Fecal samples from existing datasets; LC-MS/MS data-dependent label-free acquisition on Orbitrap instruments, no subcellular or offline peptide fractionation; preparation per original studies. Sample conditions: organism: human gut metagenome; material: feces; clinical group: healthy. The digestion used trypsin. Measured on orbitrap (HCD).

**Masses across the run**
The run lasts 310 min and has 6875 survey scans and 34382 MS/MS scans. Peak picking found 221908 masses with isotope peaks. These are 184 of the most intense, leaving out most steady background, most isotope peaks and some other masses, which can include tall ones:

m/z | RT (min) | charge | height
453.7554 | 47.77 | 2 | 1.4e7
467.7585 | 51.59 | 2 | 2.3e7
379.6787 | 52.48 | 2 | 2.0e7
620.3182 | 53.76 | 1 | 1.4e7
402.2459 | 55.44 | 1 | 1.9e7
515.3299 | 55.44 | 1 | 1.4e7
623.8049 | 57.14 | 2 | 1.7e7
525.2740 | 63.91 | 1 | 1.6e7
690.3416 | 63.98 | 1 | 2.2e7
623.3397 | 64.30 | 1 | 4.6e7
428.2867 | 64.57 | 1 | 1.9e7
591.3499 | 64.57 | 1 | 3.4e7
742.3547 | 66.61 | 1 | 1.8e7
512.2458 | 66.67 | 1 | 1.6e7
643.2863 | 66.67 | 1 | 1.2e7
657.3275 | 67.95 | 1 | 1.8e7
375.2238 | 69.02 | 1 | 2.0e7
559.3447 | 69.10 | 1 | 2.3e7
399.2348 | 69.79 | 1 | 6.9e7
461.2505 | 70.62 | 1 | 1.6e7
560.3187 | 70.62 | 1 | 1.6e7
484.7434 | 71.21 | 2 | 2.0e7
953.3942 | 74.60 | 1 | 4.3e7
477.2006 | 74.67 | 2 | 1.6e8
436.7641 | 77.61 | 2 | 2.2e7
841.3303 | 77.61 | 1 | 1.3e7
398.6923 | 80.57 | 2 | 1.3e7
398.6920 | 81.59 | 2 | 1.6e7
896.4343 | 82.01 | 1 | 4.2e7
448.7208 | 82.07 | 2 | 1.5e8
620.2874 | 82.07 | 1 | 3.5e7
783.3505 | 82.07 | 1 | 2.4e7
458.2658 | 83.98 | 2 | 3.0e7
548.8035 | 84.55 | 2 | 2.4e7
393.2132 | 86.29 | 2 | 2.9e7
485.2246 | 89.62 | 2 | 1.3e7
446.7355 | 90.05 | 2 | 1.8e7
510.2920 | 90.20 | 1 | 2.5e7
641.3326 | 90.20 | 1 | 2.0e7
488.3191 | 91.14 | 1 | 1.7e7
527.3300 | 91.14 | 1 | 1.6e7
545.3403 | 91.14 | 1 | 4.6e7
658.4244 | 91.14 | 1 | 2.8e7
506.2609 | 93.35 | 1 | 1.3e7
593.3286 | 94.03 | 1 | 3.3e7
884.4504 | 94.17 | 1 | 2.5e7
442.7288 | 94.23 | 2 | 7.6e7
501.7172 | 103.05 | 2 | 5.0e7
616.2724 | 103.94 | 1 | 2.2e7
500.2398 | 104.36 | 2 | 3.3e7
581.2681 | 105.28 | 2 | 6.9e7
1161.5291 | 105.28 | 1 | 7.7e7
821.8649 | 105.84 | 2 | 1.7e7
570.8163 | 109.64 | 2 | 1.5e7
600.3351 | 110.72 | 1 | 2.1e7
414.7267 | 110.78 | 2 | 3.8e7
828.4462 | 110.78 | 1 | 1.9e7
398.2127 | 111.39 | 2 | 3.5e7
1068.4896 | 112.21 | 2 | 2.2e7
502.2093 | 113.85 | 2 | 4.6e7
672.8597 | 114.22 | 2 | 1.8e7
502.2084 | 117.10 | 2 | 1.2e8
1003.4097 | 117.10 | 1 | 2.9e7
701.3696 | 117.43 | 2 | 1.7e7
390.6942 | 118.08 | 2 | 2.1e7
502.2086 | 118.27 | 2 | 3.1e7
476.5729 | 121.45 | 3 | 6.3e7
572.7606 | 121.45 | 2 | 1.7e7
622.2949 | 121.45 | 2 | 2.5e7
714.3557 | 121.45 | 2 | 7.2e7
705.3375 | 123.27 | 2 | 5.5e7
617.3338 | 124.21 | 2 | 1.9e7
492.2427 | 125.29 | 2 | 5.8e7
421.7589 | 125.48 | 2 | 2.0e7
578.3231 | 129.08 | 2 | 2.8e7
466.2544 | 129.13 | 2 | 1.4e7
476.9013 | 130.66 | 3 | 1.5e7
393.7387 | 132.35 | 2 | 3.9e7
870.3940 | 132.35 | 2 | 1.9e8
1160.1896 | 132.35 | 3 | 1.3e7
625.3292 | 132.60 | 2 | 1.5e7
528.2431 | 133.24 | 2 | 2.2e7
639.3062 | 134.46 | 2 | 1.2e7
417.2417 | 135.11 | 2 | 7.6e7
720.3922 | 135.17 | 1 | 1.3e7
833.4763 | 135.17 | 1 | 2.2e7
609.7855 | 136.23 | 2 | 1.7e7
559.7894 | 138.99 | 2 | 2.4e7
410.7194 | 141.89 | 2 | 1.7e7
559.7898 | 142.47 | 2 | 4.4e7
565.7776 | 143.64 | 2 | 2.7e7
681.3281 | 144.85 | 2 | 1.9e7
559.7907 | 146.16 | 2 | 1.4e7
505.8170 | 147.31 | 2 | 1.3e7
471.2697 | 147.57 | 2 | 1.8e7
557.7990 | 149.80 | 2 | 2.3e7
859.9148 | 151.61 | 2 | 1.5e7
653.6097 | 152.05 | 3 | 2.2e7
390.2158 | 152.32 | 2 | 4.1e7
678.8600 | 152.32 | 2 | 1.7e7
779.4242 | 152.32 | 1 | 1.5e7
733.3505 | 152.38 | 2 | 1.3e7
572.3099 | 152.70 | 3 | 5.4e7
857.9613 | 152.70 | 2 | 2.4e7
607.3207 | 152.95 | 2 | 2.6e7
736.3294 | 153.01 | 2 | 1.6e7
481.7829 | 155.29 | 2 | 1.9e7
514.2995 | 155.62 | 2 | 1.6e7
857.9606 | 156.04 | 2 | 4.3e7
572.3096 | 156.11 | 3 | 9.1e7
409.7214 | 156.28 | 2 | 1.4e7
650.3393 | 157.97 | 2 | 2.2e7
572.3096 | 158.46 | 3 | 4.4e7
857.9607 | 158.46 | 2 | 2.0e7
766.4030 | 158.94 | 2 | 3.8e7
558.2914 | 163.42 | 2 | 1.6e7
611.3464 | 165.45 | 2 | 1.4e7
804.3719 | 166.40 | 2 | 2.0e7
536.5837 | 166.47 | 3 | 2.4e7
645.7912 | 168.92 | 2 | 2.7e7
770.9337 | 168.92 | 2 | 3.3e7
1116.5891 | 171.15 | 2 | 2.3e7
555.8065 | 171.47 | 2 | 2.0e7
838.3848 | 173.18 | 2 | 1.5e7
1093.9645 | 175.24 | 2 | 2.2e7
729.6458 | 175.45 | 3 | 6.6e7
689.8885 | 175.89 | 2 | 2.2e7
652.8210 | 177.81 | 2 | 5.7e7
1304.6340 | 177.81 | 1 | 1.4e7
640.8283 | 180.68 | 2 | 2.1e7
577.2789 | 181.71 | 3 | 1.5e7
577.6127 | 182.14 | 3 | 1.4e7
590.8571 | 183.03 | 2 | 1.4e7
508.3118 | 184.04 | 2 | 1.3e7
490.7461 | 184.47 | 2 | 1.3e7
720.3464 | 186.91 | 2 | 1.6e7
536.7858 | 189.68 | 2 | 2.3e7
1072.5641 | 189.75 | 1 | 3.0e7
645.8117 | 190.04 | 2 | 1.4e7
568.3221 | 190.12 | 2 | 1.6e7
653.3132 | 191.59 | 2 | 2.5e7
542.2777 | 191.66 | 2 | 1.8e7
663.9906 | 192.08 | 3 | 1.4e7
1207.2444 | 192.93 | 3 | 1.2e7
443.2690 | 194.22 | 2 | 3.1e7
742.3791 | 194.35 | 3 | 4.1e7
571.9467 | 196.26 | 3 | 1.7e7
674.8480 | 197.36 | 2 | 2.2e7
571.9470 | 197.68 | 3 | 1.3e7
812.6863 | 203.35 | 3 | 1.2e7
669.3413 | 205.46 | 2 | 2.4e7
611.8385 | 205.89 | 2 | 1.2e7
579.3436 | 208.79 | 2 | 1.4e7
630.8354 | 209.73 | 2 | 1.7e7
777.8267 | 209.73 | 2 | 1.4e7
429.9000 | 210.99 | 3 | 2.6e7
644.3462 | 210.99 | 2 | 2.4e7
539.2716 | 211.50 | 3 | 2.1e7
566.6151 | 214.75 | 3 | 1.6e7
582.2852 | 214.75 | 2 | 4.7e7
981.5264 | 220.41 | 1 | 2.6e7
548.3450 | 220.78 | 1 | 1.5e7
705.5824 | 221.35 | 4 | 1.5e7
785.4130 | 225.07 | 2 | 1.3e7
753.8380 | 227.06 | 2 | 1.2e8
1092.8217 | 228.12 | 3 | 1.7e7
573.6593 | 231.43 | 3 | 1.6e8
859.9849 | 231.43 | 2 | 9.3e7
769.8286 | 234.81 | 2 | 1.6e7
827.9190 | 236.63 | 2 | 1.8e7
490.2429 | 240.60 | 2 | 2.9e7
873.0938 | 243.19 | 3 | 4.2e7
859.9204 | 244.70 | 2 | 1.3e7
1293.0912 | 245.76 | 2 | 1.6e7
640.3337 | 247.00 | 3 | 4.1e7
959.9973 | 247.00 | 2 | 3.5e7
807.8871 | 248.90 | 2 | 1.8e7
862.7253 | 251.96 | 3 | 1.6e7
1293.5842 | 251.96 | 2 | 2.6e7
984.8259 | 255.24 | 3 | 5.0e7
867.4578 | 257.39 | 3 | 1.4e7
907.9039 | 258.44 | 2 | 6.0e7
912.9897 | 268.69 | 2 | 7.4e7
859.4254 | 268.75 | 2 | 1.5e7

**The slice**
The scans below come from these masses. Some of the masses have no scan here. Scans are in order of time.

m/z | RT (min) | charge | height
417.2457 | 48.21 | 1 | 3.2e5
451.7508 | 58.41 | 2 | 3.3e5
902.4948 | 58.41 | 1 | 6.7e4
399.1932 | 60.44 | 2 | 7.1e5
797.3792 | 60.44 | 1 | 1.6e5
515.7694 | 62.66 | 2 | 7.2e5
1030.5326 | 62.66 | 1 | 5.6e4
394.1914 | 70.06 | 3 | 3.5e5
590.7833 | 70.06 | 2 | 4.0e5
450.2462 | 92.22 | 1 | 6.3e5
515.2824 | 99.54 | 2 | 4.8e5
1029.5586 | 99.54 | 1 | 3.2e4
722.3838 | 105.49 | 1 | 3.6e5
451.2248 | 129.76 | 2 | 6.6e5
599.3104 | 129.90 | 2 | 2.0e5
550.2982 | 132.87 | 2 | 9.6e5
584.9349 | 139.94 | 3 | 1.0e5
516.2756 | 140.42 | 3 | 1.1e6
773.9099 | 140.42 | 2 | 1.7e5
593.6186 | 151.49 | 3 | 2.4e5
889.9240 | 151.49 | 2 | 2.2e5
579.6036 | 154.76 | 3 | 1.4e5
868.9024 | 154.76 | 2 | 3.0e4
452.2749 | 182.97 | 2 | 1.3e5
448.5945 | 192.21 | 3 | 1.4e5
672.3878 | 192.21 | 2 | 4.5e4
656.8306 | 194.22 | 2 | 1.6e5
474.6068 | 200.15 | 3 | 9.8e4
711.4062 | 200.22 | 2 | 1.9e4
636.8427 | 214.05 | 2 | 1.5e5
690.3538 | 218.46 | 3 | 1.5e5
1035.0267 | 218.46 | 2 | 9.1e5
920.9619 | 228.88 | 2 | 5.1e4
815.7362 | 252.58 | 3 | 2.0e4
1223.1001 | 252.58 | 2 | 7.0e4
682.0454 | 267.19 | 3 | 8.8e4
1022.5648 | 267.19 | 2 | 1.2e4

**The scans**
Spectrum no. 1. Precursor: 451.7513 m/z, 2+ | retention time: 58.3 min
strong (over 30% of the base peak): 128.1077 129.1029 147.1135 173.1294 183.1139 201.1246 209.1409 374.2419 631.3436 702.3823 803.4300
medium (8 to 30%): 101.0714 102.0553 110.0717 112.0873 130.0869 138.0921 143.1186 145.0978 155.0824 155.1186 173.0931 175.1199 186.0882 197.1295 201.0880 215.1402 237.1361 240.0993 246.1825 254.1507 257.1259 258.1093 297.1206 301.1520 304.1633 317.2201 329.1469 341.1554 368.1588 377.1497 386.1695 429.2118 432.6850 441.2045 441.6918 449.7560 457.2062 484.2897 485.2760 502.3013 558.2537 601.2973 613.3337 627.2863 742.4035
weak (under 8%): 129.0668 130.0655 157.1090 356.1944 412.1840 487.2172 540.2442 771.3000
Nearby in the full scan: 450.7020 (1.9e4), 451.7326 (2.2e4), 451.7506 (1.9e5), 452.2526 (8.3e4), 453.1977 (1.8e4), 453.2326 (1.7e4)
ID: VTAEQGAVK (almost certain, 99%)
Annotated peaks:
| m/z | ion |
|---|---|
| 147.1135 | y1 |
| 246.1825 | y2 |
| 317.2201 | y3 |
| 374.2419 | y4 |
| 502.3013 | y5 |
| 631.3436 | y6 |
| 702.3823 | y7 |
| 803.4300 | y8 |
| 201.1246 | b2 |
| 129.1029 | y1-H2O |
| 130.0869 | y1-NH3 |
| 485.2760 | y5-NH3 |
| 613.3337 | y6-H2O |
| 183.1139 | b2-H2O |
| 254.1507 | b3-H2O |
| 173.1294 | a2 |
| 129.0668 | int. GA |
| 145.0978 | int. TA-CO |
| 155.0824 | int. TA-H2O |
| 173.0931 | int. TA |
| 186.0882 | int. QG |
| 201.0880 | int. AE |
| 240.0993 | int. EQ-H2O |
| 257.1259 | int. QGA |
| 258.1093 | int. EQ |
| 329.1469 | int. AEQ |
| 356.1944 | int. QGAV |
| 386.1695 | int. AEQG |
| 101.0714 | Imm-Q |
| 102.0553 | Imm-E |

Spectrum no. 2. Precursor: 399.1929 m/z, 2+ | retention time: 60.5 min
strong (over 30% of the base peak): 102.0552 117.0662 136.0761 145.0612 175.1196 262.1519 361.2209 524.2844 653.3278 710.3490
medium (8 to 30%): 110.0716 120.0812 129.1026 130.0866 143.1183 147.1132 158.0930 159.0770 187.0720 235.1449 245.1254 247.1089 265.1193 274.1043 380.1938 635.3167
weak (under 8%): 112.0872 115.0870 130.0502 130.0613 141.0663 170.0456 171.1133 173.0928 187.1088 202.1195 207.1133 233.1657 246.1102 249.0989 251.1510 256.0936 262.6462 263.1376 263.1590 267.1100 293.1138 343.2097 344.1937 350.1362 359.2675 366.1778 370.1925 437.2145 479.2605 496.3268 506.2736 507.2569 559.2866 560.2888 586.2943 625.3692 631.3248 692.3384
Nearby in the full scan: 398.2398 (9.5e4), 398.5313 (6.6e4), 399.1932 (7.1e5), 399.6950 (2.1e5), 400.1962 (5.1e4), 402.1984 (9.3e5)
ID: SGEYVSR (almost certain, 99%)
Annotated peaks:
| m/z | ion |
|---|---|
| 175.1196 | y1 |
| 262.1519 | y2 |
| 361.2209 | y3 |
| 524.2844 | y4 |
| 262.6462 | y4++ |
| 653.3278 | y5 |
| 710.3490 | y6 |
| 145.0612 | b2 |
| 274.1043 | b3 |
| 158.0930 | y1-NH3 |
| 245.1254 | y2-NH3 |
| 343.2097 | y3-H2O |
| 344.1937 | y3-NH3 |
| 506.2736 | y4-H2O |
| 507.2569 | y4-NH3 |
| 635.3167 | y5-H2O |
| 692.3384 | y6-H2O |
| 256.0936 | b3-H2O |
| 117.0662 | a2 |
| 246.1102 | a3 |
| 159.0770 | int. GE-CO |
| 187.0720 | int. GE |
| 187.1088 | int. VS |
| 235.1449 | int. YV-CO |
| 263.1376 | int. YV |
| 265.1193 | int. EY-CO |
| 293.1138 | int. EY |
| 350.1362 | int. GEY |
| 102.0552 | Imm-E |
| 112.0872 | Imm-R-NH3 |
| 136.0761 | Imm-Y |

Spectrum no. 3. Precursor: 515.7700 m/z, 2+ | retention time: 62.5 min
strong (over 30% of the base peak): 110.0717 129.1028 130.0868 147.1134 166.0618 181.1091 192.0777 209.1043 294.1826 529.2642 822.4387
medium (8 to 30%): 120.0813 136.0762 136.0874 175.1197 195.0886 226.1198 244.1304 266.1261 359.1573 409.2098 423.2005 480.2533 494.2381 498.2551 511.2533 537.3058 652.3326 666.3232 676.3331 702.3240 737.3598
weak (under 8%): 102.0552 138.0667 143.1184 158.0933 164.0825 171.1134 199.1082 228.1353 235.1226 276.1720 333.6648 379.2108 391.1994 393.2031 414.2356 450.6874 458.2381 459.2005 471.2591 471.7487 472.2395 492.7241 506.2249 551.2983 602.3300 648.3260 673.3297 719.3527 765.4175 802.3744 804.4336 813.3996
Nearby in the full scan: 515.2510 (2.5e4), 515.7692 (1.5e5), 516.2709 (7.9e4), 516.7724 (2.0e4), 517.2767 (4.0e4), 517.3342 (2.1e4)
ID: AHGLDKDFK (almost certain, 99%)
Annotated peaks:
| m/z | ion |
|---|---|
| 147.1134 | y1 |
| 294.1826 | y2 |
| 409.2098 | y3 |
| 537.3058 | y4 |
| 652.3326 | y5 |
| 765.4175 | y6 |
| 822.4387 | y7 |
| 480.2533 | y8++ |
| 209.1043 | b2 |
| 266.1261 | b3 |
| 379.2108 | b4 |
| 494.2381 | b5 |
| 737.3598 | b7 |
| 129.1028 | y1-H2O |
| 130.0868 | y1-NH3 |
| 276.1720 | y2-H2O |
| 391.1994 | y3-H2O |
| 804.4336 | y7-H2O |
| 719.3527 | b7-H2O |
| 181.1091 | a2 |
| 143.1184 | int. GL-CO |
| 171.1134 | int. GL |
| 195.0886 | int. HG |
| 244.1304 | int. DK |
| 359.1573 | int. DKD |
| 414.2356 | int. GLDK |
| 423.2005 | int. HGLD |
| 472.2395 | int. LDKD |
| 506.2249 | int. DKDF |
| 110.0717 | Imm-H |
| 120.0813 | Imm-F |

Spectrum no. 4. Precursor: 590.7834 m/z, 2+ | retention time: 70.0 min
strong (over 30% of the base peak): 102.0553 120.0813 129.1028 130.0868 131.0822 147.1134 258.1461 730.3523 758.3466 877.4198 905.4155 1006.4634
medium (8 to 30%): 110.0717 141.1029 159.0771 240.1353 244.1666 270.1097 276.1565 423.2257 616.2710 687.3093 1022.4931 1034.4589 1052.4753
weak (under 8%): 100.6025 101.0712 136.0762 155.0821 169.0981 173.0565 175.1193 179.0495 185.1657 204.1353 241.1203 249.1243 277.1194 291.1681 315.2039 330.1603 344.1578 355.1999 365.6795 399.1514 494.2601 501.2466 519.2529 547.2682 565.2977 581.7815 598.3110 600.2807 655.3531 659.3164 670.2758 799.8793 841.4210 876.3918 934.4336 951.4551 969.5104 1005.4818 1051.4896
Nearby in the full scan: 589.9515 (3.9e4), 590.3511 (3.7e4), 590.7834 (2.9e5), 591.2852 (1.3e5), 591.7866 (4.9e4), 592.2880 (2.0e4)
ID: SAADRDAAFEK (almost certain, 99%)
Annotated peaks:
| m/z | ion |
|---|---|
| 147.1134 | y1 |
| 276.1565 | y2 |
| 423.2257 | y3 |
| 494.2601 | y4 |
| 565.2977 | y5 |
| 951.4551 | y8 |
| 1022.4931 | y9 |
| 547.2682 | y10++ |
| 159.0771 | b2 |
| 501.2466 | b5 |
| 616.2710 | b6 |
| 687.3093 | b7 |
| 344.1578 | b7++ |
| 758.3466 | b8 |
| 905.4155 | b9 |
| 1034.4589 | b10 |
| 129.1028 | y1-H2O |
| 130.0868 | y1-NH3 |
| 258.1461 | y2-H2O |
| 934.4336 | y8-NH3 |
| 670.2758 | b7-NH3 |
| 131.0822 | a2 |
| 659.3164 | a7 |
| 730.3523 | a8 |
| 877.4198 | a9 |
| 1006.4634 | a10 |
| 581.7815 | prec-H2O++ |
| 249.1243 | int. FE-CO |
| 277.1194 | int. FE |
| 102.0553 | Imm-E |
| 120.0813 | Imm-F |
Likely also present: APGDETPEKADHGGISGK (3+, m/z 589.28): b2 169.0981, y2 204.1353, y3 291.1681, y7 655.3531, y9 841.4210, y10 969.5104

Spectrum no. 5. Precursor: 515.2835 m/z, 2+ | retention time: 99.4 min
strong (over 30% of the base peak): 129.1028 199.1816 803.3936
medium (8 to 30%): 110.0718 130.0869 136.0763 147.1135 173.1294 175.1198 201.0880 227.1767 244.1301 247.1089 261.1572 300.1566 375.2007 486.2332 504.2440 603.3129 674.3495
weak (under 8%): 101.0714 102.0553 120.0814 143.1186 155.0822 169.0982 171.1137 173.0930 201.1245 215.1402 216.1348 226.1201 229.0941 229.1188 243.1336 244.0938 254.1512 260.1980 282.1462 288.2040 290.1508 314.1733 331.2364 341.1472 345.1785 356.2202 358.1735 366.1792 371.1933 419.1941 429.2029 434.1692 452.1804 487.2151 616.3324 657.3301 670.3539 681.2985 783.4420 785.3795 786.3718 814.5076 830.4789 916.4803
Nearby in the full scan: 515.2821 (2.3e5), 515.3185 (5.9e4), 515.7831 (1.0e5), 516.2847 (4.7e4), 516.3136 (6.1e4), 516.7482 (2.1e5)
ID: LLEAGADVNK (almost certain, 99%)
Annotated peaks:
| m/z | ion |
|---|---|
| 147.1135 | y1 |
| 261.1572 | y2 |
| 603.3129 | y6 |
| 674.3495 | y7 |
| 803.3936 | y8 |
| 916.4803 | y9 |
| 227.1767 | b2 |
| 356.2202 | b3 |
| 129.1028 | y1-H2O |
| 130.0869 | y1-NH3 |
| 244.1301 | y2-NH3 |
| 657.3301 | y7-NH3 |
| 785.3795 | y8-H2O |
| 786.3718 | y8-NH3 |
| 199.1816 | a2 |
| 173.0930 | int. EA-CO |
| 201.0880 | int. EA |
| 215.1402 | int. LE-CO |
| 243.1336 | int. LE |
| 244.0938 | int. GAD |
| 314.1733 | int. LEA |
| 371.1933 | int. LEAG |
| 102.0553 | Imm-E |

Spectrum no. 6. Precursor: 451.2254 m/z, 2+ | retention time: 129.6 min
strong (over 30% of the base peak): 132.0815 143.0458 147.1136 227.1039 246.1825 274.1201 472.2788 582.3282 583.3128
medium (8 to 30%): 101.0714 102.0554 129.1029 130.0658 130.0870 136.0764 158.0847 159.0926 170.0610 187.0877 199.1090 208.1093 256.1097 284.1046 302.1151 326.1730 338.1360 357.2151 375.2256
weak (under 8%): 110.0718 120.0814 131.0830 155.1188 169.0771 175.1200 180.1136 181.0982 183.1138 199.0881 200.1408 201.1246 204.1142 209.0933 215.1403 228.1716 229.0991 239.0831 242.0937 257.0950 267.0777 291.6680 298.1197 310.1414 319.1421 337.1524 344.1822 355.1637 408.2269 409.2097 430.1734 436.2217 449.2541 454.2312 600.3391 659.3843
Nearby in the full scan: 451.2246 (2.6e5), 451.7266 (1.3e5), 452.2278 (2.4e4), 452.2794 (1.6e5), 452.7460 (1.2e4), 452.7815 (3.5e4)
ID: DWQPEVK (more likely than not, 80%) or something unlisted (less likely, 20%)
Annotated peaks:
| m/z | ion |
|---|---|
| 147.1136 | y1 |
| 246.1825 | y2 |
| 375.2256 | y3 |
| 472.2788 | y4 |
| 600.3391 | y5 |
| 302.1151 | b2 |
| 430.1734 | b3 |
| 129.1029 | y1-H2O |
| 130.0870 | y1-NH3 |
| 228.1716 | y2-H2O |
| 357.2151 | y3-H2O |
| 582.3282 | y5-H2O |
| 583.3128 | y5-NH3 |
| 291.6680 | y5-H2O++ |
| 284.1046 | b2-H2O |
| 274.1201 | a2 |
| 199.1090 | int. PE-CO |
| 209.0933 | int. PE-H2O |
| 227.1039 | int. PE |
| 326.1730 | int. PEV |
| 337.1524 | int. QPE-H2O |
| 355.1637 | int. QPE |
| 454.2312 | int. QPEV |
| 101.0714 | Imm-Q |
| 102.0554 | Imm-E |
| 159.0926 | Imm-W |

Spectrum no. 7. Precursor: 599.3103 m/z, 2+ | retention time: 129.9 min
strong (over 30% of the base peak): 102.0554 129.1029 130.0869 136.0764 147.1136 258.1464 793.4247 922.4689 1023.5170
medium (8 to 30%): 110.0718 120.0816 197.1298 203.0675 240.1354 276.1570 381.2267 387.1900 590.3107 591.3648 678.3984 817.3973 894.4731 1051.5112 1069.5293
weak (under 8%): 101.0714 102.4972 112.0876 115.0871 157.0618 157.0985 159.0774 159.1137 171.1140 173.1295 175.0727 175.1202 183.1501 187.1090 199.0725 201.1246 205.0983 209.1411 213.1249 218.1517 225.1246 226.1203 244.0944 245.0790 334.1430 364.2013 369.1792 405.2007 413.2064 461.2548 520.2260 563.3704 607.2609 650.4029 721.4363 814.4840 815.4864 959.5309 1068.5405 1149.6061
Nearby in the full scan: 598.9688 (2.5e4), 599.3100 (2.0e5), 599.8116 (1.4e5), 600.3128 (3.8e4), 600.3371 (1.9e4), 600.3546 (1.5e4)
ID: (pyro)-QIRPLSDEEK (almost certain, 99%)
Annotated peaks:
| m/z | ion |
|---|---|
| 147.1136 | y1 |
| 276.1570 | y2 |
| 405.2007 | y3 |
| 520.2260 | y4 |
| 607.2609 | y5 |
| 817.3973 | y7 |
| 225.1246 | b2 |
| 381.2267 | b3 |
| 591.3648 | b5 |
| 678.3984 | b6 |
| 793.4247 | b7 |
| 922.4689 | b8 |
| 1051.5112 | b9 |
| 129.1029 | y1-H2O |
| 130.0869 | y1-NH3 |
| 258.1464 | y2-H2O |
| 387.1900 | y3-H2O |
| 364.2013 | b3-NH3 |
| 461.2548 | b4-NH3 |
| 197.1298 | a2 |
| 563.3704 | a5 |
| 650.4029 | a6 |
| 894.4731 | a8 |
| 1023.5170 | a9 |
| 590.3107 | prec-H2O++ |
| 173.1295 | int. LS-CO |
| 175.0727 | int. SD-CO |
| 201.1246 | int. LS |
| 203.0675 | int. SD |
| 245.0790 | int. DE |
| 413.2064 | int. PLSD |
| 101.0714 | Imm-Q |
| 102.0554 | Imm-E |
| 112.0876 | Imm-R-NH3 |

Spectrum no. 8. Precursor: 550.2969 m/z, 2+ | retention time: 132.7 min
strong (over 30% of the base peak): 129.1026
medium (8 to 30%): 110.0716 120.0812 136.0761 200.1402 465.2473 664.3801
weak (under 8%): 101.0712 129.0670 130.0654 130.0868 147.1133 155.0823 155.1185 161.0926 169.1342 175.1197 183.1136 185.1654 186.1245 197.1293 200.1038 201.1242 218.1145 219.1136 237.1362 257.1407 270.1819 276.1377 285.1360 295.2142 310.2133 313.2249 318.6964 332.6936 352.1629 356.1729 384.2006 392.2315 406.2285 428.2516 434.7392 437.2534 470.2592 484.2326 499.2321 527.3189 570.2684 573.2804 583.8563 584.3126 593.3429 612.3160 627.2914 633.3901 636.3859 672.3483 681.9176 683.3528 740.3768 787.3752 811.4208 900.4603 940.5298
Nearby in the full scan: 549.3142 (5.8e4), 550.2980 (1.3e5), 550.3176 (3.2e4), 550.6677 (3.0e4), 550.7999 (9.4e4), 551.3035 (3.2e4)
ID: AKLDVHFAGAA (almost certain, 99%)
Annotated peaks:
| m/z | ion |
|---|---|
| 161.0926 | y2 |
| 218.1145 | y3 |
| 573.2804 | y6 |
| 672.3483 | y7 |
| 787.3752 | y8 |
| 900.4603 | y9 |
| 200.1402 | b2 |
| 313.2249 | b3 |
| 428.2516 | b4 |
| 527.3189 | b5 |
| 664.3801 | b6 |
| 332.6936 | b6++ |
| 406.2285 | b7++ |
| 470.2592 | b9++ |
| 200.1038 | y3-H2O |
| 183.1136 | b2-NH3 |
| 295.2142 | b3-H2O |
| 636.3859 | a6 |
| 276.1377 | int. FAG |
| 352.1629 | int. DVH |
| 356.1729 | int. HFA |
| 465.2473 | int. LDVH |
| 499.2321 | int. DVHF |
| 110.0716 | Imm-H |
| 120.0812 | Imm-F |

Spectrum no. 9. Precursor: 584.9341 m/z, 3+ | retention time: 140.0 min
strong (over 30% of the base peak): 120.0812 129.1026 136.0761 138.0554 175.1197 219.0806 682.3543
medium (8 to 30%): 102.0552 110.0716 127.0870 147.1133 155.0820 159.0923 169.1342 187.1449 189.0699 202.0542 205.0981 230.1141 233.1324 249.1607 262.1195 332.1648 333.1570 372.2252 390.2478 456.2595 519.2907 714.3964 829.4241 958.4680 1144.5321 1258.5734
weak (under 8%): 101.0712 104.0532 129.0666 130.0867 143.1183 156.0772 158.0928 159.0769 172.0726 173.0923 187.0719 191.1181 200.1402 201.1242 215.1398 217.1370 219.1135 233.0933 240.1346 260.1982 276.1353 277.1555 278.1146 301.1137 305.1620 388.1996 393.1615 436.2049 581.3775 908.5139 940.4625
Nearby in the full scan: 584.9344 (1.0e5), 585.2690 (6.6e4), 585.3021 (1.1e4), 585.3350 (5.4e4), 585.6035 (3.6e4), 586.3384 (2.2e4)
ID: AM(ox)IYNGEEFYT(fo)SKR (highly likely, 85%) or something unlisted (less likely, 15%)
Annotated peaks:
| m/z | ion |
|---|---|
| 175.1197 | y1 |
| 390.2478 | y3 |
| 519.2907 | y4 |
| 682.3543 | y5 |
| 829.4241 | y6 |
| 958.4680 | y7 |
| 1144.5321 | y9 |
| 1258.5734 | y10 |
| 219.0806 | b2 |
| 332.1648 | b3 |
| 158.0928 | y1-NH3 |
| 940.4625 | y7-H2O |
| 155.0820 | b2-CH4SO |
| 159.0769 | int. GE-CO |
| 172.0726 | int. NG |
| 187.0719 | int. GE |
| 249.1607 | int. IY-CO |
| 277.1555 | int. IY |
| 278.1146 | int. YN |
| 301.1137 | int. NGE |
| 102.0552 | Imm-E |
| 104.0532 | Imm-M |
| 120.0812 | Imm-F |
| 136.0761 | Imm-Y |

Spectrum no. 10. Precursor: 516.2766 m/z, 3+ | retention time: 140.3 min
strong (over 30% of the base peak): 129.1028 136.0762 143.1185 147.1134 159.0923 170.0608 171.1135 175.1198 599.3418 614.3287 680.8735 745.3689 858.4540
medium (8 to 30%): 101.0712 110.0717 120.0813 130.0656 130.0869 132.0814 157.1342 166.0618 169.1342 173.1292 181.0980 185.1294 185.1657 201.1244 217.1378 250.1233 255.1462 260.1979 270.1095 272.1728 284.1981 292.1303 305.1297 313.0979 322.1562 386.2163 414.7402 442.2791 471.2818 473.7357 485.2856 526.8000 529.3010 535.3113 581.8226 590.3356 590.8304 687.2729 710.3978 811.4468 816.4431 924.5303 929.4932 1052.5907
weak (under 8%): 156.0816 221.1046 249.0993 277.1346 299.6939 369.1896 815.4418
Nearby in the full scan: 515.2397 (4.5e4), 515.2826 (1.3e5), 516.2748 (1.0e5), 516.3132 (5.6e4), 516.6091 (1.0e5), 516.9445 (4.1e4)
ID: WYQQLTERPAVR (almost certain, 99%)
Annotated peaks:
| m/z | ion |
|---|---|
| 175.1198 | y1 |
| 442.2791 | y4 |
| 299.6939 | y5++ |
| 414.7402 | y7++ |
| 471.2818 | y8++ |
| 535.3113 | y9++ |
| 599.3418 | y10++ |
| 680.8735 | y11++ |
| 710.3978 | y6-NH3 |
| 811.4468 | y7-NH3 |
| 924.5303 | y8-NH3 |
| 1052.5907 | y9-NH3 |
| 526.8000 | y9-NH3++ |
| 590.3356 | y10-H2O++ |
| 590.8304 | y10-NH3++ |
| 322.1562 | a2 |
| 101.0712 | Imm-Q |
| 136.0762 | Imm-Y |
| 159.0923 | Imm-W |

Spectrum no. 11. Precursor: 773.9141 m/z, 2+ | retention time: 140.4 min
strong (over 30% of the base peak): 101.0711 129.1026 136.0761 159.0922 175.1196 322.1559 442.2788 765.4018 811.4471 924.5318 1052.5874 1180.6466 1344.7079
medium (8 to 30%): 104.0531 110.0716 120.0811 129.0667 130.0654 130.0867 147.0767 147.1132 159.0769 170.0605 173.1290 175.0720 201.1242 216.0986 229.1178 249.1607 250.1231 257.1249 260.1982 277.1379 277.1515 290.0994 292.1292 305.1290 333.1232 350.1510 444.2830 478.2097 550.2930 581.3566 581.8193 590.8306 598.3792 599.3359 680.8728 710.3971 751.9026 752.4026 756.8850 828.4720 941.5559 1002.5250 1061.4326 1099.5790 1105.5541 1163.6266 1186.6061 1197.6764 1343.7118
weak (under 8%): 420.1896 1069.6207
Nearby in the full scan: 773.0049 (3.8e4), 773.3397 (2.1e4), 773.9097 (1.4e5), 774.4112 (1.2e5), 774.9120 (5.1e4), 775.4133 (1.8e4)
Same neutral mass as scan 10, in a different charge state and at about the same time. Shared peaks include that scan's y1, y4, y10++ and y11++.
ID: WYQQLTERPAVR (almost certain, 99%)
Annotated peaks:
| m/z | ion |
|---|---|
| 175.1196 | y1 |
| 442.2788 | y4 |
| 598.3792 | y5 |
| 828.4720 | y7 |
| 941.5559 | y8 |
| 1069.6207 | y9 |
| 1197.6764 | y10 |
| 599.3359 | y10++ |
| 680.8728 | y11++ |
| 350.1510 | b2 |
| 478.2097 | b3 |
| 1105.5541 | b8 |
| 581.3566 | y5-NH3 |
| 710.3971 | y6-NH3 |
| 811.4471 | y7-NH3 |
| 924.5318 | y8-NH3 |
| 1052.5874 | y9-NH3 |
| 1180.6466 | y10-NH3 |
| 590.8306 | y10-NH3++ |
| 1343.7118 | y11-NH3 |
| 322.1559 | a2 |
| 765.4018 | prec-NH3++ |
| 257.1249 | int. QQ |
| 292.1292 | int. YQ |
| 420.1896 | int. YQQ |
| 101.0711 | Imm-Q |
| 136.0761 | Imm-Y |
| 159.0922 | Imm-W |

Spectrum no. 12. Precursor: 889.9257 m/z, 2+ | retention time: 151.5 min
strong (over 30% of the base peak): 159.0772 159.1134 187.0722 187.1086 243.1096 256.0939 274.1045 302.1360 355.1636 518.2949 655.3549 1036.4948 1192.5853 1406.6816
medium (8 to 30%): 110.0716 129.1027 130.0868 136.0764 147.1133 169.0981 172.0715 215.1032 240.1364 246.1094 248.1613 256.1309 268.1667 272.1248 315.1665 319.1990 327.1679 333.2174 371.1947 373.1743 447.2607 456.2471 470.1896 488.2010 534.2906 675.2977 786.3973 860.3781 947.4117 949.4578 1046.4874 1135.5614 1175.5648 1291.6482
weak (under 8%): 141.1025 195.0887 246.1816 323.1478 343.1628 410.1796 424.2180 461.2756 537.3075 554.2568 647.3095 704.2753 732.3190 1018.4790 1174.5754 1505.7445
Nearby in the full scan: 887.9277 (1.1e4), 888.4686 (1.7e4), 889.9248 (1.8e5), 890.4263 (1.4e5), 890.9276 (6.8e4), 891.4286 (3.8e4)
ID: DASVDVGVSYMHGQSVK (almost certain, 99%)
Annotated peaks:
| m/z | ion |
|---|---|
| 147.1133 | y1 |
| 246.1816 | y2 |
| 333.2174 | y3 |
| 461.2756 | y4 |
| 518.2949 | y5 |
| 655.3549 | y6 |
| 786.3973 | y7 |
| 949.4578 | y8 |
| 1036.4948 | y9 |
| 1135.5614 | y10 |
| 1192.5853 | y11 |
| 1291.6482 | y12 |
| 1406.6816 | y13 |
| 1505.7445 | y14 |
| 187.0722 | b2 |
| 274.1045 | b3 |
| 373.1743 | b4 |
| 488.2010 | b5 |
| 129.1027 | y1-H2O |
| 130.0868 | y1-NH3 |
| 1018.4790 | y9-H2O |
| 1174.5754 | y11-H2O |
| 1175.5648 | y11-NH3 |
| 256.0939 | b3-H2O |
| 355.1636 | b4-H2O |
| 470.1896 | b5-H2O |
| 159.0772 | a2 |
| 246.1094 | a3 |
| 159.1134 | int. SV-CO |
| 169.0981 | int. SV-H2O |
| 187.1086 | int. SV |
| 195.0887 | int. HG |
| 215.1032 | int. VD |
| 272.1248 | int. DVG |
| 302.1360 | int. SVD |
| 315.1665 | int. QSV |
| 323.1478 | int. HGQ |
| 371.1947 | int. VDVG |
| 410.1796 | int. HGQS |
| 110.0716 | Imm-H |
| 136.0764 | Imm-Y |

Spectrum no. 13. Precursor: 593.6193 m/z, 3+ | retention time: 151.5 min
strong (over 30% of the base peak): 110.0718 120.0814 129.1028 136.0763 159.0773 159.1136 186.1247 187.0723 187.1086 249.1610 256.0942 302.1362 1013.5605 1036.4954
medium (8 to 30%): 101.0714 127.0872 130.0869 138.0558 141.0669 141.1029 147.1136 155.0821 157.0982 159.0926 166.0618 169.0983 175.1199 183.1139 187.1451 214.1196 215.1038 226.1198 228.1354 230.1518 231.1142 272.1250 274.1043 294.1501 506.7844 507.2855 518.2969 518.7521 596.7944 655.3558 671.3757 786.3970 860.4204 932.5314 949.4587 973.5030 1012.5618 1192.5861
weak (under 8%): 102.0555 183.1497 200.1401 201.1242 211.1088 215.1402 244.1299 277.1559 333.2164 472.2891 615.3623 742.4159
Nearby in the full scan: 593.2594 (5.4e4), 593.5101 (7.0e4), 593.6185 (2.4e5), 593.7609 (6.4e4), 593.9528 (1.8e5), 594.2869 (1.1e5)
Same neutral mass as scan 12, at another charge and at about the same time. Shared peaks include scan 12's y1, y3, y5, y6, y7, y8, y9 and y11.
ID: DASVDVGVSYMHGQSVK (almost certain, 99%)
Annotated peaks:
| m/z | ion |
|---|---|
| 147.1136 | y1 |
| 333.2164 | y3 |
| 518.2969 | y5 |
| 655.3558 | y6 |
| 786.3970 | y7 |
| 949.4587 | y8 |
| 1036.4954 | y9 |
| 518.7521 | y9++ |
| 1192.5861 | y11 |
| 596.7944 | y11++ |
| 187.0723 | b2 |
| 274.1043 | b3 |
| 129.1028 | y1-H2O |
| 130.0869 | y1-NH3 |
| 256.0942 | b3-H2O |
| 159.0773 | a2 |
| 157.0982 | int. VG |
| 159.1136 | int. SV-CO |
| 169.0983 | int. SV-H2O |
| 187.1086 | int. SV |
| 215.1038 | int. VD |
| 226.1198 | int. GVS-H2O |
| 244.1299 | int. GVS |
| 272.1250 | int. DVG |
| 302.1362 | int. SVD |
| 101.0714 | Imm-Q |
| 110.0718 | Imm-H |
| 136.0763 | Imm-Y |

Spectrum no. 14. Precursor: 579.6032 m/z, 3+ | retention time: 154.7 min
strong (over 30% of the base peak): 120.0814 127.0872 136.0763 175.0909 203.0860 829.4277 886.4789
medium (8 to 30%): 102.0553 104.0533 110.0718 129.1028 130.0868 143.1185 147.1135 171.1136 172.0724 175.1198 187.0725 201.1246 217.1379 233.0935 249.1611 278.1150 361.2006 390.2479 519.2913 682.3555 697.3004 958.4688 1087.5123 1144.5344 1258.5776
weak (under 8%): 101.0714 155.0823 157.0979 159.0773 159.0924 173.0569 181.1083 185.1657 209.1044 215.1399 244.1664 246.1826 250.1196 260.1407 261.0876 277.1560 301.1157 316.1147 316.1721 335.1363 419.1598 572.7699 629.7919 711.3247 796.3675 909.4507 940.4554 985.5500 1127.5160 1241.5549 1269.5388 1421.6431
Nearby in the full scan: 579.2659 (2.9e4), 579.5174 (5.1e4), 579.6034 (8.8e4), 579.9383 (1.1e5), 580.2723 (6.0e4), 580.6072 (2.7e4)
Relative to scan 9, this peptide measures about 15.99 Da lighter. The peaks in common include scan 9's y1, y3, y4, y5, y6, y7, y9 and y10. Moved by the same mass: scan 9's b2 to 203.0860, b3 to 316.1721.
ID: AMIYNGEEFYT(fo)SKR (highly likely, 85%) or something unlisted (less likely, 15%)
Annotated peaks:
| m/z | ion |
|---|---|
| 175.1198 | y1 |
| 390.2479 | y3 |
| 519.2913 | y4 |
| 682.3555 | y5 |
| 829.4277 | y6 |
| 958.4688 | y7 |
| 1087.5123 | y8 |
| 1144.5344 | y9 |
| 572.7699 | y9++ |
| 1258.5776 | y10 |
| 629.7919 | y10++ |
| 1421.6431 | y11 |
| 711.3247 | y11++ |
| 203.0860 | b2 |
| 316.1721 | b3 |
| 940.4554 | y7-H2O |
| 1127.5160 | y9-NH3 |
| 1241.5549 | y10-NH3 |
| 175.0909 | a2 |
| 159.0773 | int. GE-CO |
| 172.0724 | int. NG |
| 187.0725 | int. GE |
| 249.1611 | int. IY-CO |
| 250.1196 | int. YN-CO |
| 277.1560 | int. IY |
| 278.1150 | int. YN |
| 301.1157 | int. NGE |
| 316.1147 | int. GEE |
| 335.1363 | int. YNG |
| 102.0553 | Imm-E |
| 104.0533 | Imm-M |
| 120.0814 | Imm-F |
| 136.0763 | Imm-Y |

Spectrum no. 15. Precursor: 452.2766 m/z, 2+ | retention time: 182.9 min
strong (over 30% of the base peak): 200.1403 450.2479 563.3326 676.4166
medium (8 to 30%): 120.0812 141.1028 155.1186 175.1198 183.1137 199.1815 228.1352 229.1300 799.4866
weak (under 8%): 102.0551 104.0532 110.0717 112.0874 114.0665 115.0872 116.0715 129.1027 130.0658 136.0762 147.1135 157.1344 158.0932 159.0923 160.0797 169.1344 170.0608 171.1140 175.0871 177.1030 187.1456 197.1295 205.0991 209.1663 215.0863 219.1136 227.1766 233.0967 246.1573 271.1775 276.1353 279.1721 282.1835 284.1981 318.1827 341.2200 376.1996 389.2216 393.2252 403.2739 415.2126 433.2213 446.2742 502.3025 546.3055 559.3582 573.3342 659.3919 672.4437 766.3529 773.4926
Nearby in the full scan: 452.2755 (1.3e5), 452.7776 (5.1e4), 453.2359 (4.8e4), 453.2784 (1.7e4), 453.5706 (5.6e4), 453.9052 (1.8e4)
ID: NIIIGFAR (almost certain, 99%)
Annotated peaks:
| m/z | ion |
|---|---|
| 175.1198 | y1 |
| 246.1573 | y2 |
| 393.2252 | y3 |
| 450.2479 | y4 |
| 563.3326 | y5 |
| 676.4166 | y6 |
| 228.1352 | b2 |
| 341.2200 | b3 |
| 158.0932 | y1-NH3 |
| 229.1300 | y2-NH3 |
| 376.1996 | y3-NH3 |
| 433.2213 | y4-NH3 |
| 546.3055 | y5-NH3 |
| 659.3919 | y6-NH3 |
| 200.1403 | a2 |
| 171.1140 | int. IG |
| 177.1030 | int. GF-CO |
| 199.1815 | int. II-CO |
| 205.0991 | int. GF |
| 219.1136 | int. FA |
| 227.1766 | int. II |
| 276.1353 | int. GFA |
| 284.1981 | int. IIG |
| 318.1827 | int. IGF |
| 389.2216 | int. IGFA |
| 112.0874 | Imm-R-NH3 |
| 120.0812 | Imm-F |

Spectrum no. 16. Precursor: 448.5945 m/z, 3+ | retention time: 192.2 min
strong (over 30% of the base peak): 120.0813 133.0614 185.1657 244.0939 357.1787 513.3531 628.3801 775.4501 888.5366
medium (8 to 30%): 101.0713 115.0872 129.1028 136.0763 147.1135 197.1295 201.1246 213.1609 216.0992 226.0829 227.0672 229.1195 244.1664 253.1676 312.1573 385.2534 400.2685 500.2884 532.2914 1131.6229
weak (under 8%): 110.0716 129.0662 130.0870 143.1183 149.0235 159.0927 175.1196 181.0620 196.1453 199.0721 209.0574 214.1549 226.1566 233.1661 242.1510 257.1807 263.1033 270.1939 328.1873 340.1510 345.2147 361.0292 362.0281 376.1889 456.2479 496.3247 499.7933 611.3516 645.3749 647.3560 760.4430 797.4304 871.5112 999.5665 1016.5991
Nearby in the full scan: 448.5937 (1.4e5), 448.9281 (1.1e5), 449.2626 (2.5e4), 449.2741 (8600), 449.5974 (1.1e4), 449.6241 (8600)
ID: VIDQLFDLRPK (almost certain, 99%)
Annotated peaks:
| m/z | ion |
|---|---|
| 147.1135 | y1 |
| 244.1664 | y2 |
| 400.2685 | y3 |
| 513.3531 | y4 |
| 257.1807 | y4++ |
| 628.3801 | y5 |
| 775.4501 | y6 |
| 888.5366 | y7 |
| 1016.5991 | y8 |
| 1131.6229 | y9 |
| 213.1609 | b2 |
| 328.1873 | b3 |
| 456.2479 | b4 |
| 129.1028 | y1-H2O |
| 130.0870 | y1-NH3 |
| 226.1566 | y2-H2O |
| 496.3247 | y4-NH3 |
| 611.3516 | y5-NH3 |
| 871.5112 | y7-NH3 |
| 999.5665 | y8-NH3 |
| 499.7933 | y8-H2O++ |
| 500.2884 | y8-NH3++ |
| 185.1657 | a2 |
| 201.1246 | int. ID-CO |
| 214.1549 | int. QL-CO |
| 216.0992 | int. DQ-CO |
| 229.1195 | int. ID |
| 242.1510 | int. QL |
| 244.0939 | int. DQ |
| 263.1033 | int. FD |
| 270.1939 | int. LR |
| 357.1787 | int. IDQ |
| 376.1889 | int. LFD |
| 532.2914 | int. FDLR |
| 101.0713 | Imm-Q |
| 120.0813 | Imm-F |

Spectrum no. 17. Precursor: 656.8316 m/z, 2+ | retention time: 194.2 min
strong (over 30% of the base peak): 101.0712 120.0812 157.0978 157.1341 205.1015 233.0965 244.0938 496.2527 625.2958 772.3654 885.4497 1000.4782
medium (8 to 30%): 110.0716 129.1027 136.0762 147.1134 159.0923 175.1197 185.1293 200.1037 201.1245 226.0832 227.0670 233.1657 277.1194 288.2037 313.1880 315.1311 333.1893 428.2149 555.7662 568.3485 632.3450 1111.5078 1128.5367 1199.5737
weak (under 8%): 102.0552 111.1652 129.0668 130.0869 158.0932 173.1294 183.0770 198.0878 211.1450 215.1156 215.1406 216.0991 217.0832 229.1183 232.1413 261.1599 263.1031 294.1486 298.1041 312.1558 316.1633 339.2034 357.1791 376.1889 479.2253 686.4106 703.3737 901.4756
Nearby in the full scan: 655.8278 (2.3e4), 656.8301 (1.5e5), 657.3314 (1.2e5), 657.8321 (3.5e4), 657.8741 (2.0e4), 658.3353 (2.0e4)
ID: TMLFDAPLQM(ox)K isolated at M+2 (highly likely, 85%) or something unlisted (less likely, 15%)
Annotated peaks:
| m/z | ion |
|---|---|
| 147.1134 | y1 |
| 294.1486 | y2 |
| 632.3450 | y5 |
| 233.0965 | b2 |
| 129.1027 | y1-H2O |
| 130.0869 | y1-NH3 |
| 277.1194 | y2-NH3 |
| 568.3485 | y5-CH4SO |
| 901.4756 | y8-CH4SO |
| 1000.4782 | b9-NH3 |
| 205.1015 | a2 |
| 339.2034 | int. PLQ |
| 376.1889 | int. LFD |
| 101.0712 | Imm-Q |
| 120.0812 | Imm-F |

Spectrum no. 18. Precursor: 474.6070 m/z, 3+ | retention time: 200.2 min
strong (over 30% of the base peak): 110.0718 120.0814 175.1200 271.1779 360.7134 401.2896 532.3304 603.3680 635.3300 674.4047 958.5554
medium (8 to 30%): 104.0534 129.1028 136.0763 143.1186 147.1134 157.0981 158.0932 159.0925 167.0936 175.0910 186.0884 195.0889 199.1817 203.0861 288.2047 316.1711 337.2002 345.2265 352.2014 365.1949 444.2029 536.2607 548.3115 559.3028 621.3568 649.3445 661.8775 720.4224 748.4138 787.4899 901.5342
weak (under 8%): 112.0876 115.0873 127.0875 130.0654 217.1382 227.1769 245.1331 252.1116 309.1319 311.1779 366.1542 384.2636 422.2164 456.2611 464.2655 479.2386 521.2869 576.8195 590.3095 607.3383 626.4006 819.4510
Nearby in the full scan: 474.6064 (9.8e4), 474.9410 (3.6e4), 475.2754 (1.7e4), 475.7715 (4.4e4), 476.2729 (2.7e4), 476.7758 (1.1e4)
ID: VGIGHGNLAAMLLR (almost certain, 99%)
Annotated peaks:
| m/z | ion |
|---|---|
| 175.1200 | y1 |
| 288.2047 | y2 |
| 401.2896 | y3 |
| 532.3304 | y4 |
| 603.3680 | y5 |
| 674.4047 | y6 |
| 787.4899 | y7 |
| 901.5342 | y8 |
| 958.5554 | y9 |
| 548.3115 | y10++ |
| 576.8195 | y11++ |
| 661.8775 | y13++ |
| 157.0981 | b2 |
| 464.2655 | b5 |
| 521.2869 | b6 |
| 635.3300 | b7 |
| 748.4138 | b8 |
| 819.4510 | b9 |
| 158.0932 | y1-NH3 |
| 271.1779 | y2-NH3 |
| 384.2636 | y3-NH3 |
| 559.3028 | b12-NH3++ |
| 129.1028 | a2 |
| 607.3383 | a7 |
| 720.4224 | a8 |
| 167.0936 | int. GH-CO |
| 175.0910 | int. AM-CO |
| 195.0889 | int. GH |
| 199.1817 | int. LL-CO |
| 203.0861 | int. AM |
| 217.1382 | int. ML-CO |
| 227.1769 | int. LL |
| 245.1331 | int. ML |
| 252.1116 | int. GHG |
| 309.1319 | int. HGN |
| 316.1711 | int. AML |
| 365.1949 | int. GIGH |
| 366.1542 | int. GHGN |
| 422.2164 | int. HGNL |
| 104.0534 | Imm-M |
| 110.0718 | Imm-H |
| 112.0876 | Imm-R-NH3 |

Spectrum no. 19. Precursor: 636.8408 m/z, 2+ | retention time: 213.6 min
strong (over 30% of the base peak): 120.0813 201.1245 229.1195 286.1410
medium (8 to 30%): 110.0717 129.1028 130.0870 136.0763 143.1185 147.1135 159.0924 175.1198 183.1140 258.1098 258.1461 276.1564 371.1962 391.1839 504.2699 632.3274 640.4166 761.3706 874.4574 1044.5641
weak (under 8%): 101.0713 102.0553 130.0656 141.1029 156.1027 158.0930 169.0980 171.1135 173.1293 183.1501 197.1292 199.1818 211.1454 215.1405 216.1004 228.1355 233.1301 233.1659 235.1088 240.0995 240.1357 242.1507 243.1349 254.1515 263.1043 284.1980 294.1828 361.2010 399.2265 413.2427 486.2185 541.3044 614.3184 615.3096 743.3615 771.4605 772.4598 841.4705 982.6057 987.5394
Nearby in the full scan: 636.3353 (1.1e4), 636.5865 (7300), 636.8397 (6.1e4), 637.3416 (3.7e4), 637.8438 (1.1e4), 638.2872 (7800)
ID: DLGLIEQIDEK (almost certain, 99%)
Annotated peaks:
| m/z | ion |
|---|---|
| 147.1135 | y1 |
| 276.1564 | y2 |
| 391.1839 | y3 |
| 504.2699 | y4 |
| 632.3274 | y5 |
| 761.3706 | y6 |
| 874.4574 | y7 |
| 987.5394 | y8 |
| 1044.5641 | y9 |
| 229.1195 | b2 |
| 286.1410 | b3 |
| 399.2265 | b4 |
| 129.1028 | y1-H2O |
| 130.0870 | y1-NH3 |
| 614.3184 | y5-H2O |
| 743.3615 | y6-H2O |
| 201.1245 | a2 |
| 258.1461 | a3 |
| 143.1185 | int. LG-CO |
| 171.1135 | int. LG |
| 215.1405 | int. IE-CO |
| 240.0995 | int. EQ-H2O |
| 242.1507 | int. QI |
| 243.1349 | int. IE |
| 258.1098 | int. EQ |
| 284.1980 | int. LGL |
| 371.1962 | int. IEQ |
| 413.2427 | int. GLIE |
| 486.2185 | int. EQID |
| 101.0713 | Imm-Q |
| 102.0553 | Imm-E |

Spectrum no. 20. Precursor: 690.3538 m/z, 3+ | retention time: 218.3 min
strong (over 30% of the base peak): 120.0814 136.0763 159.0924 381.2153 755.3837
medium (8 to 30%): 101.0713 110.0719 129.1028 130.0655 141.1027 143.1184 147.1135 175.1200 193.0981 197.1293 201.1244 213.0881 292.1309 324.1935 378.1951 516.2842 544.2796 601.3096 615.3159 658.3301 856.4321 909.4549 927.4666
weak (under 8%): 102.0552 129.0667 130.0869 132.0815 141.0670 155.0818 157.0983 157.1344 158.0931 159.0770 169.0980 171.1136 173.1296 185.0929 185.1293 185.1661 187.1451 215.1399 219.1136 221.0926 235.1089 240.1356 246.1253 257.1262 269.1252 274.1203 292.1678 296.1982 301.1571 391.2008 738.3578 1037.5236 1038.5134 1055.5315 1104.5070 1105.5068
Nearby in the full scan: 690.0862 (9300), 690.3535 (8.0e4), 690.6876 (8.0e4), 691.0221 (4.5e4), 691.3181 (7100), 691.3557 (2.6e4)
ID: (pyro)-QIVGYAIGTQQATPGPANSGR (almost certain, 99%)
Annotated peaks:
| m/z | ion |
|---|---|
| 175.1200 | y1 |
| 601.3096 | y6 |
| 301.1571 | y6++ |
| 658.3301 | y7 |
| 755.3837 | y8 |
| 378.1951 | y8++ |
| 856.4321 | y9 |
| 927.4666 | y10 |
| 1055.5315 | y11 |
| 324.1935 | b3 |
| 381.2153 | b4 |
| 544.2796 | b5 |
| 615.3159 | b6 |
| 158.0931 | y1-NH3 |
| 738.3578 | y8-NH3 |
| 909.4549 | y10-H2O |
| 1037.5236 | y11-H2O |
| 197.1293 | a2 |
| 296.1982 | a3 |
| 516.2842 | a5 |
| 129.1028 | int. VG-CO |
| 141.0670 | int. GT-H2O |
| 141.1027 | int. PA-CO |
| 143.1184 | int. IG-CO |
| 155.0818 | int. PG |
| 157.0983 | int. VG |
| 157.1344 | int. AI-CO |
| 159.0770 | int. GT |
| 169.0980 | int. PA |
| 171.1136 | int. IG |
| 185.1293 | int. AI |
| 193.0981 | int. GY-CO |
| 221.0926 | int. GY |
| 235.1089 | int. YA |
| 257.1262 | int. QQ |
| 292.1309 | int. GYA |
| 391.2008 | int. VGYA |
| 101.0713 | Imm-Q |
| 136.0763 | Imm-Y |

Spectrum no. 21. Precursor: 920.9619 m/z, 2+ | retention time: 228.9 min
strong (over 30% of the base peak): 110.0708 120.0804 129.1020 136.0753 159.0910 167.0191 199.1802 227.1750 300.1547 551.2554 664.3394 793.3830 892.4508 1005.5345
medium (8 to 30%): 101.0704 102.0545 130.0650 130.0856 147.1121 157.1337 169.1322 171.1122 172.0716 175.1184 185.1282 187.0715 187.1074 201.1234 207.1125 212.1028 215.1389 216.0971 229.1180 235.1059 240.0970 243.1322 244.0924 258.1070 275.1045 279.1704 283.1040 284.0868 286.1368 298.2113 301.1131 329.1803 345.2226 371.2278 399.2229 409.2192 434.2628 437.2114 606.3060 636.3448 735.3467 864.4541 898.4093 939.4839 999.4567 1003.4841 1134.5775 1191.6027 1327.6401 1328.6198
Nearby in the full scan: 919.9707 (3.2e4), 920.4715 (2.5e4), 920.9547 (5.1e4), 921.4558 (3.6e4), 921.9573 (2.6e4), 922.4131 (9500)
ID: LGEHNIEVLEGNEQFI (almost certain, 99%)
Annotated peaks:
| m/z | ion |
|---|---|
| 279.1704 | y2 |
| 171.1122 | b2 |
| 300.1547 | b3 |
| 437.2114 | b4 |
| 551.2554 | b5 |
| 664.3394 | b6 |
| 793.3830 | b7 |
| 892.4508 | b8 |
| 1005.5345 | b9 |
| 1134.5775 | b10 |
| 1191.6027 | b11 |
| 409.2192 | a4 |
| 636.3448 | a6 |
| 864.4541 | a8 |
| 283.1040 | int. EGN-H2O |
| 301.1131 | int. EGN |
| 399.2229 | int. VLEG |
| 101.0704 | Imm-Q |
| 102.0545 | Imm-E |
| 110.0708 | Imm-H |
| 120.0804 | Imm-F |

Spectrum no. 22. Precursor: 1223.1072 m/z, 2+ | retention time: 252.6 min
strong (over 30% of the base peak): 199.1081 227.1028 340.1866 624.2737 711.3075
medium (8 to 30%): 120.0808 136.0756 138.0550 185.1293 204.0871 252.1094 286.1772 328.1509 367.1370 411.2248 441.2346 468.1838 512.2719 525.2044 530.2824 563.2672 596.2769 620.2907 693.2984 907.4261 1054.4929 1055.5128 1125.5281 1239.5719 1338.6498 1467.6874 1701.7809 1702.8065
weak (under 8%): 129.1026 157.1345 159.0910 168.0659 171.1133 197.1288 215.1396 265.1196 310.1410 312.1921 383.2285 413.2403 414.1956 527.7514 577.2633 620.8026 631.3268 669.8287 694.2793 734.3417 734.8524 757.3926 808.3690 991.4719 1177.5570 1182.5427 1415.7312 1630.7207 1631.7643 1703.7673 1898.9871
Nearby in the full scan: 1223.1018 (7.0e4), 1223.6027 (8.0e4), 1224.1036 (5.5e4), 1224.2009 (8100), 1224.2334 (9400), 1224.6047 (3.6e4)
ID: NHDTGVSPVFAGGVEYAITPEIAT (almost certain, 99%)
Annotated peaks:
| m/z | ion |
|---|---|
| 530.2824 | y5 |
| 631.3268 | y6 |
| 252.1094 | b2 |
| 367.1370 | b3 |
| 468.1838 | b4 |
| 525.2044 | b5 |
| 624.2737 | b6 |
| 711.3075 | b7 |
| 808.3690 | b8 |
| 907.4261 | b9 |
| 1054.4929 | b10 |
| 1125.5281 | b11 |
| 1182.5427 | b12 |
| 1239.5719 | b13 |
| 620.2907 | b13++ |
| 1338.6498 | b14 |
| 669.8287 | b14++ |
| 1467.6874 | b15 |
| 734.3417 | b15++ |
| 1630.7207 | b16 |
| 1701.7809 | b17 |
| 286.1772 | y3-H2O |
| 512.2719 | y5-H2O |
| 693.2984 | b7-H2O |
| 694.2793 | b7-NH3 |
| 596.2769 | a6 |
| 157.1345 | int. AI-CO |
| 171.1133 | int. TP-CO |
| 185.1293 | int. AI |
| 197.1288 | int. PV |
| 199.1081 | int. TP |
| 215.1396 | int. IT |
| 227.1028 | int. PE |
| 310.1410 | int. TPE-H2O |
| 312.1921 | int. ITP |
| 328.1509 | int. TPE |
| 340.1866 | int. PEI |
| 383.2285 | int. VSPV |
| 411.2248 | int. PEIA |
| 441.2346 | int. ITPE |
| 120.0808 | Imm-F |
| 136.0756 | Imm-Y |

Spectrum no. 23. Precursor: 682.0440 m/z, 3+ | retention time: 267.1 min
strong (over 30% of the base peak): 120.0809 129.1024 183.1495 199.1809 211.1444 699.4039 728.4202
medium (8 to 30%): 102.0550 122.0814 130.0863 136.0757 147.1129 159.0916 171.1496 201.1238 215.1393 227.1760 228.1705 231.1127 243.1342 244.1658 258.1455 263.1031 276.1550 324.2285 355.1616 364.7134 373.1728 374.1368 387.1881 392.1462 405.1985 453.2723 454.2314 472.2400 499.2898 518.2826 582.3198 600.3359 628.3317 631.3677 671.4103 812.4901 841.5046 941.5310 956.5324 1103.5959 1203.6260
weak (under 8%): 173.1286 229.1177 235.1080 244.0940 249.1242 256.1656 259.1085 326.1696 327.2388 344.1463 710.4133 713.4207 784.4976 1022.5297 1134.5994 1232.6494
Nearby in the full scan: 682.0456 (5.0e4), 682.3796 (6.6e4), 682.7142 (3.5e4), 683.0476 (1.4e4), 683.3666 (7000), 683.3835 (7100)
ID: VKVGDTVIEFDLPLLEEK (almost certain, 99%)
Annotated peaks:
| m/z | ion |
|---|---|
| 147.1129 | y1 |
| 276.1550 | y2 |
| 405.1985 | y3 |
| 518.2826 | y4 |
| 631.3677 | y5 |
| 728.4202 | y6 |
| 364.7134 | y6++ |
| 841.5046 | y7 |
| 956.5324 | y8 |
| 1103.5959 | y9 |
| 1232.6494 | y10 |
| 228.1705 | b2 |
| 327.2388 | b3 |
| 499.2898 | b5 |
| 600.3359 | b6 |
| 699.4039 | b7 |
| 812.4901 | b8 |
| 941.5310 | b9 |
| 1203.6260 | b11 |
| 129.1024 | y1-H2O |
| 130.0863 | y1-NH3 |
| 258.1455 | y2-H2O |
| 387.1881 | y3-H2O |
| 710.4133 | y6-H2O |
| 211.1444 | b2-NH3 |
| 582.3198 | b6-H2O |
| 671.4103 | a7 |
| 784.4976 | a8 |
| 173.1286 | int. TV-CO |
| 199.1809 | int. LL-CO |
| 201.1238 | int. TV |
| 215.1393 | int. IE-CO |
| 227.1760 | int. LL |
| 229.1177 | int. DL |
| 235.1080 | int. FD-CO |
| 243.1342 | int. IE |
| 263.1031 | int. FD |
| 324.2285 | int. LPL |
| 326.1696 | int. DLP |
| 373.1728 | int. VGDT |
| 374.1368 | int. EFD-H2O |
| 392.1462 | int. EFD |
| 453.2723 | int. PLLE |
| 102.0550 | Imm-E |
| 120.0809 | Imm-F |

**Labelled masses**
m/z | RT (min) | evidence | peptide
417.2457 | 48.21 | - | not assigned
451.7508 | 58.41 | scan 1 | VTAEQGAVK
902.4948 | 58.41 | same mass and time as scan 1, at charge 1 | VTAEQGAVK
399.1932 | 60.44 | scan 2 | SGEYVSR
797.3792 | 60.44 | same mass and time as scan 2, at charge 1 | SGEYVSR
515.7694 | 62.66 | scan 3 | AHGLDKDFK
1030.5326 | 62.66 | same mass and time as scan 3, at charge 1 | AHGLDKDFK
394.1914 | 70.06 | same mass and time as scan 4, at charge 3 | SAADRDAAFEK
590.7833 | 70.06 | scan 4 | SAADRDAAFEK
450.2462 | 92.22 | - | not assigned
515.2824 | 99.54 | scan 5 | LLEAGADVNK
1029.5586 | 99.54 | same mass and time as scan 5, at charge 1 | LLEAGADVNK
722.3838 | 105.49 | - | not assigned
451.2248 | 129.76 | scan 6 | DWQPEVK (uncertain)
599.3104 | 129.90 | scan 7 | (pyro)-QIRPLSDEEK
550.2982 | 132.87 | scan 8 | AKLDVHFAGAA
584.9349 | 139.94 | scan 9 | AM(ox)IYNGEEFYT(fo)SKR
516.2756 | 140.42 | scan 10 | WYQQLTERPAVR
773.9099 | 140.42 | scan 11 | WYQQLTERPAVR
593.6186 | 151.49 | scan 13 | DASVDVGVSYMHGQSVK
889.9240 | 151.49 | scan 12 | DASVDVGVSYMHGQSVK
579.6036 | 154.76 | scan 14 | AMIYNGEEFYT(fo)SKR
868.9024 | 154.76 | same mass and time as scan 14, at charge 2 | AMIYNGEEFYT(fo)SKR
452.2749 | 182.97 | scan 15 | NIIIGFAR
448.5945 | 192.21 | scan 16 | VIDQLFDLRPK
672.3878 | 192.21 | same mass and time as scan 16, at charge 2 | VIDQLFDLRPK
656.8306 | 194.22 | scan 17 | TMLFDAPLQM(ox)K isolated at M+2
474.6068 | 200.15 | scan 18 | VGIGHGNLAAMLLR
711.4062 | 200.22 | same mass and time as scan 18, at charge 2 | VGIGHGNLAAMLLR
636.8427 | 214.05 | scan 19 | DLGLIEQIDEK
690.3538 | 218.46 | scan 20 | (pyro)-QIVGYAIGTQQATPGPANSGR
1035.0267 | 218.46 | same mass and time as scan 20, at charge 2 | (pyro)-QIVGYAIGTQQATPGPANSGR
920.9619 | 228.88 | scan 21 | LGEHNIEVLEGNEQFI
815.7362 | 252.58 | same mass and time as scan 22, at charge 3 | NHDTGVSPVFAGGVEYAITPEIAT
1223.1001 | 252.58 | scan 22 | NHDTGVSPVFAGGVEYAITPEIAT
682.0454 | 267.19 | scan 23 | VKVGDTVIEFDLPLLEEK
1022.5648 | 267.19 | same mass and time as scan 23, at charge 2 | VKVGDTVIEFDLPLLEEK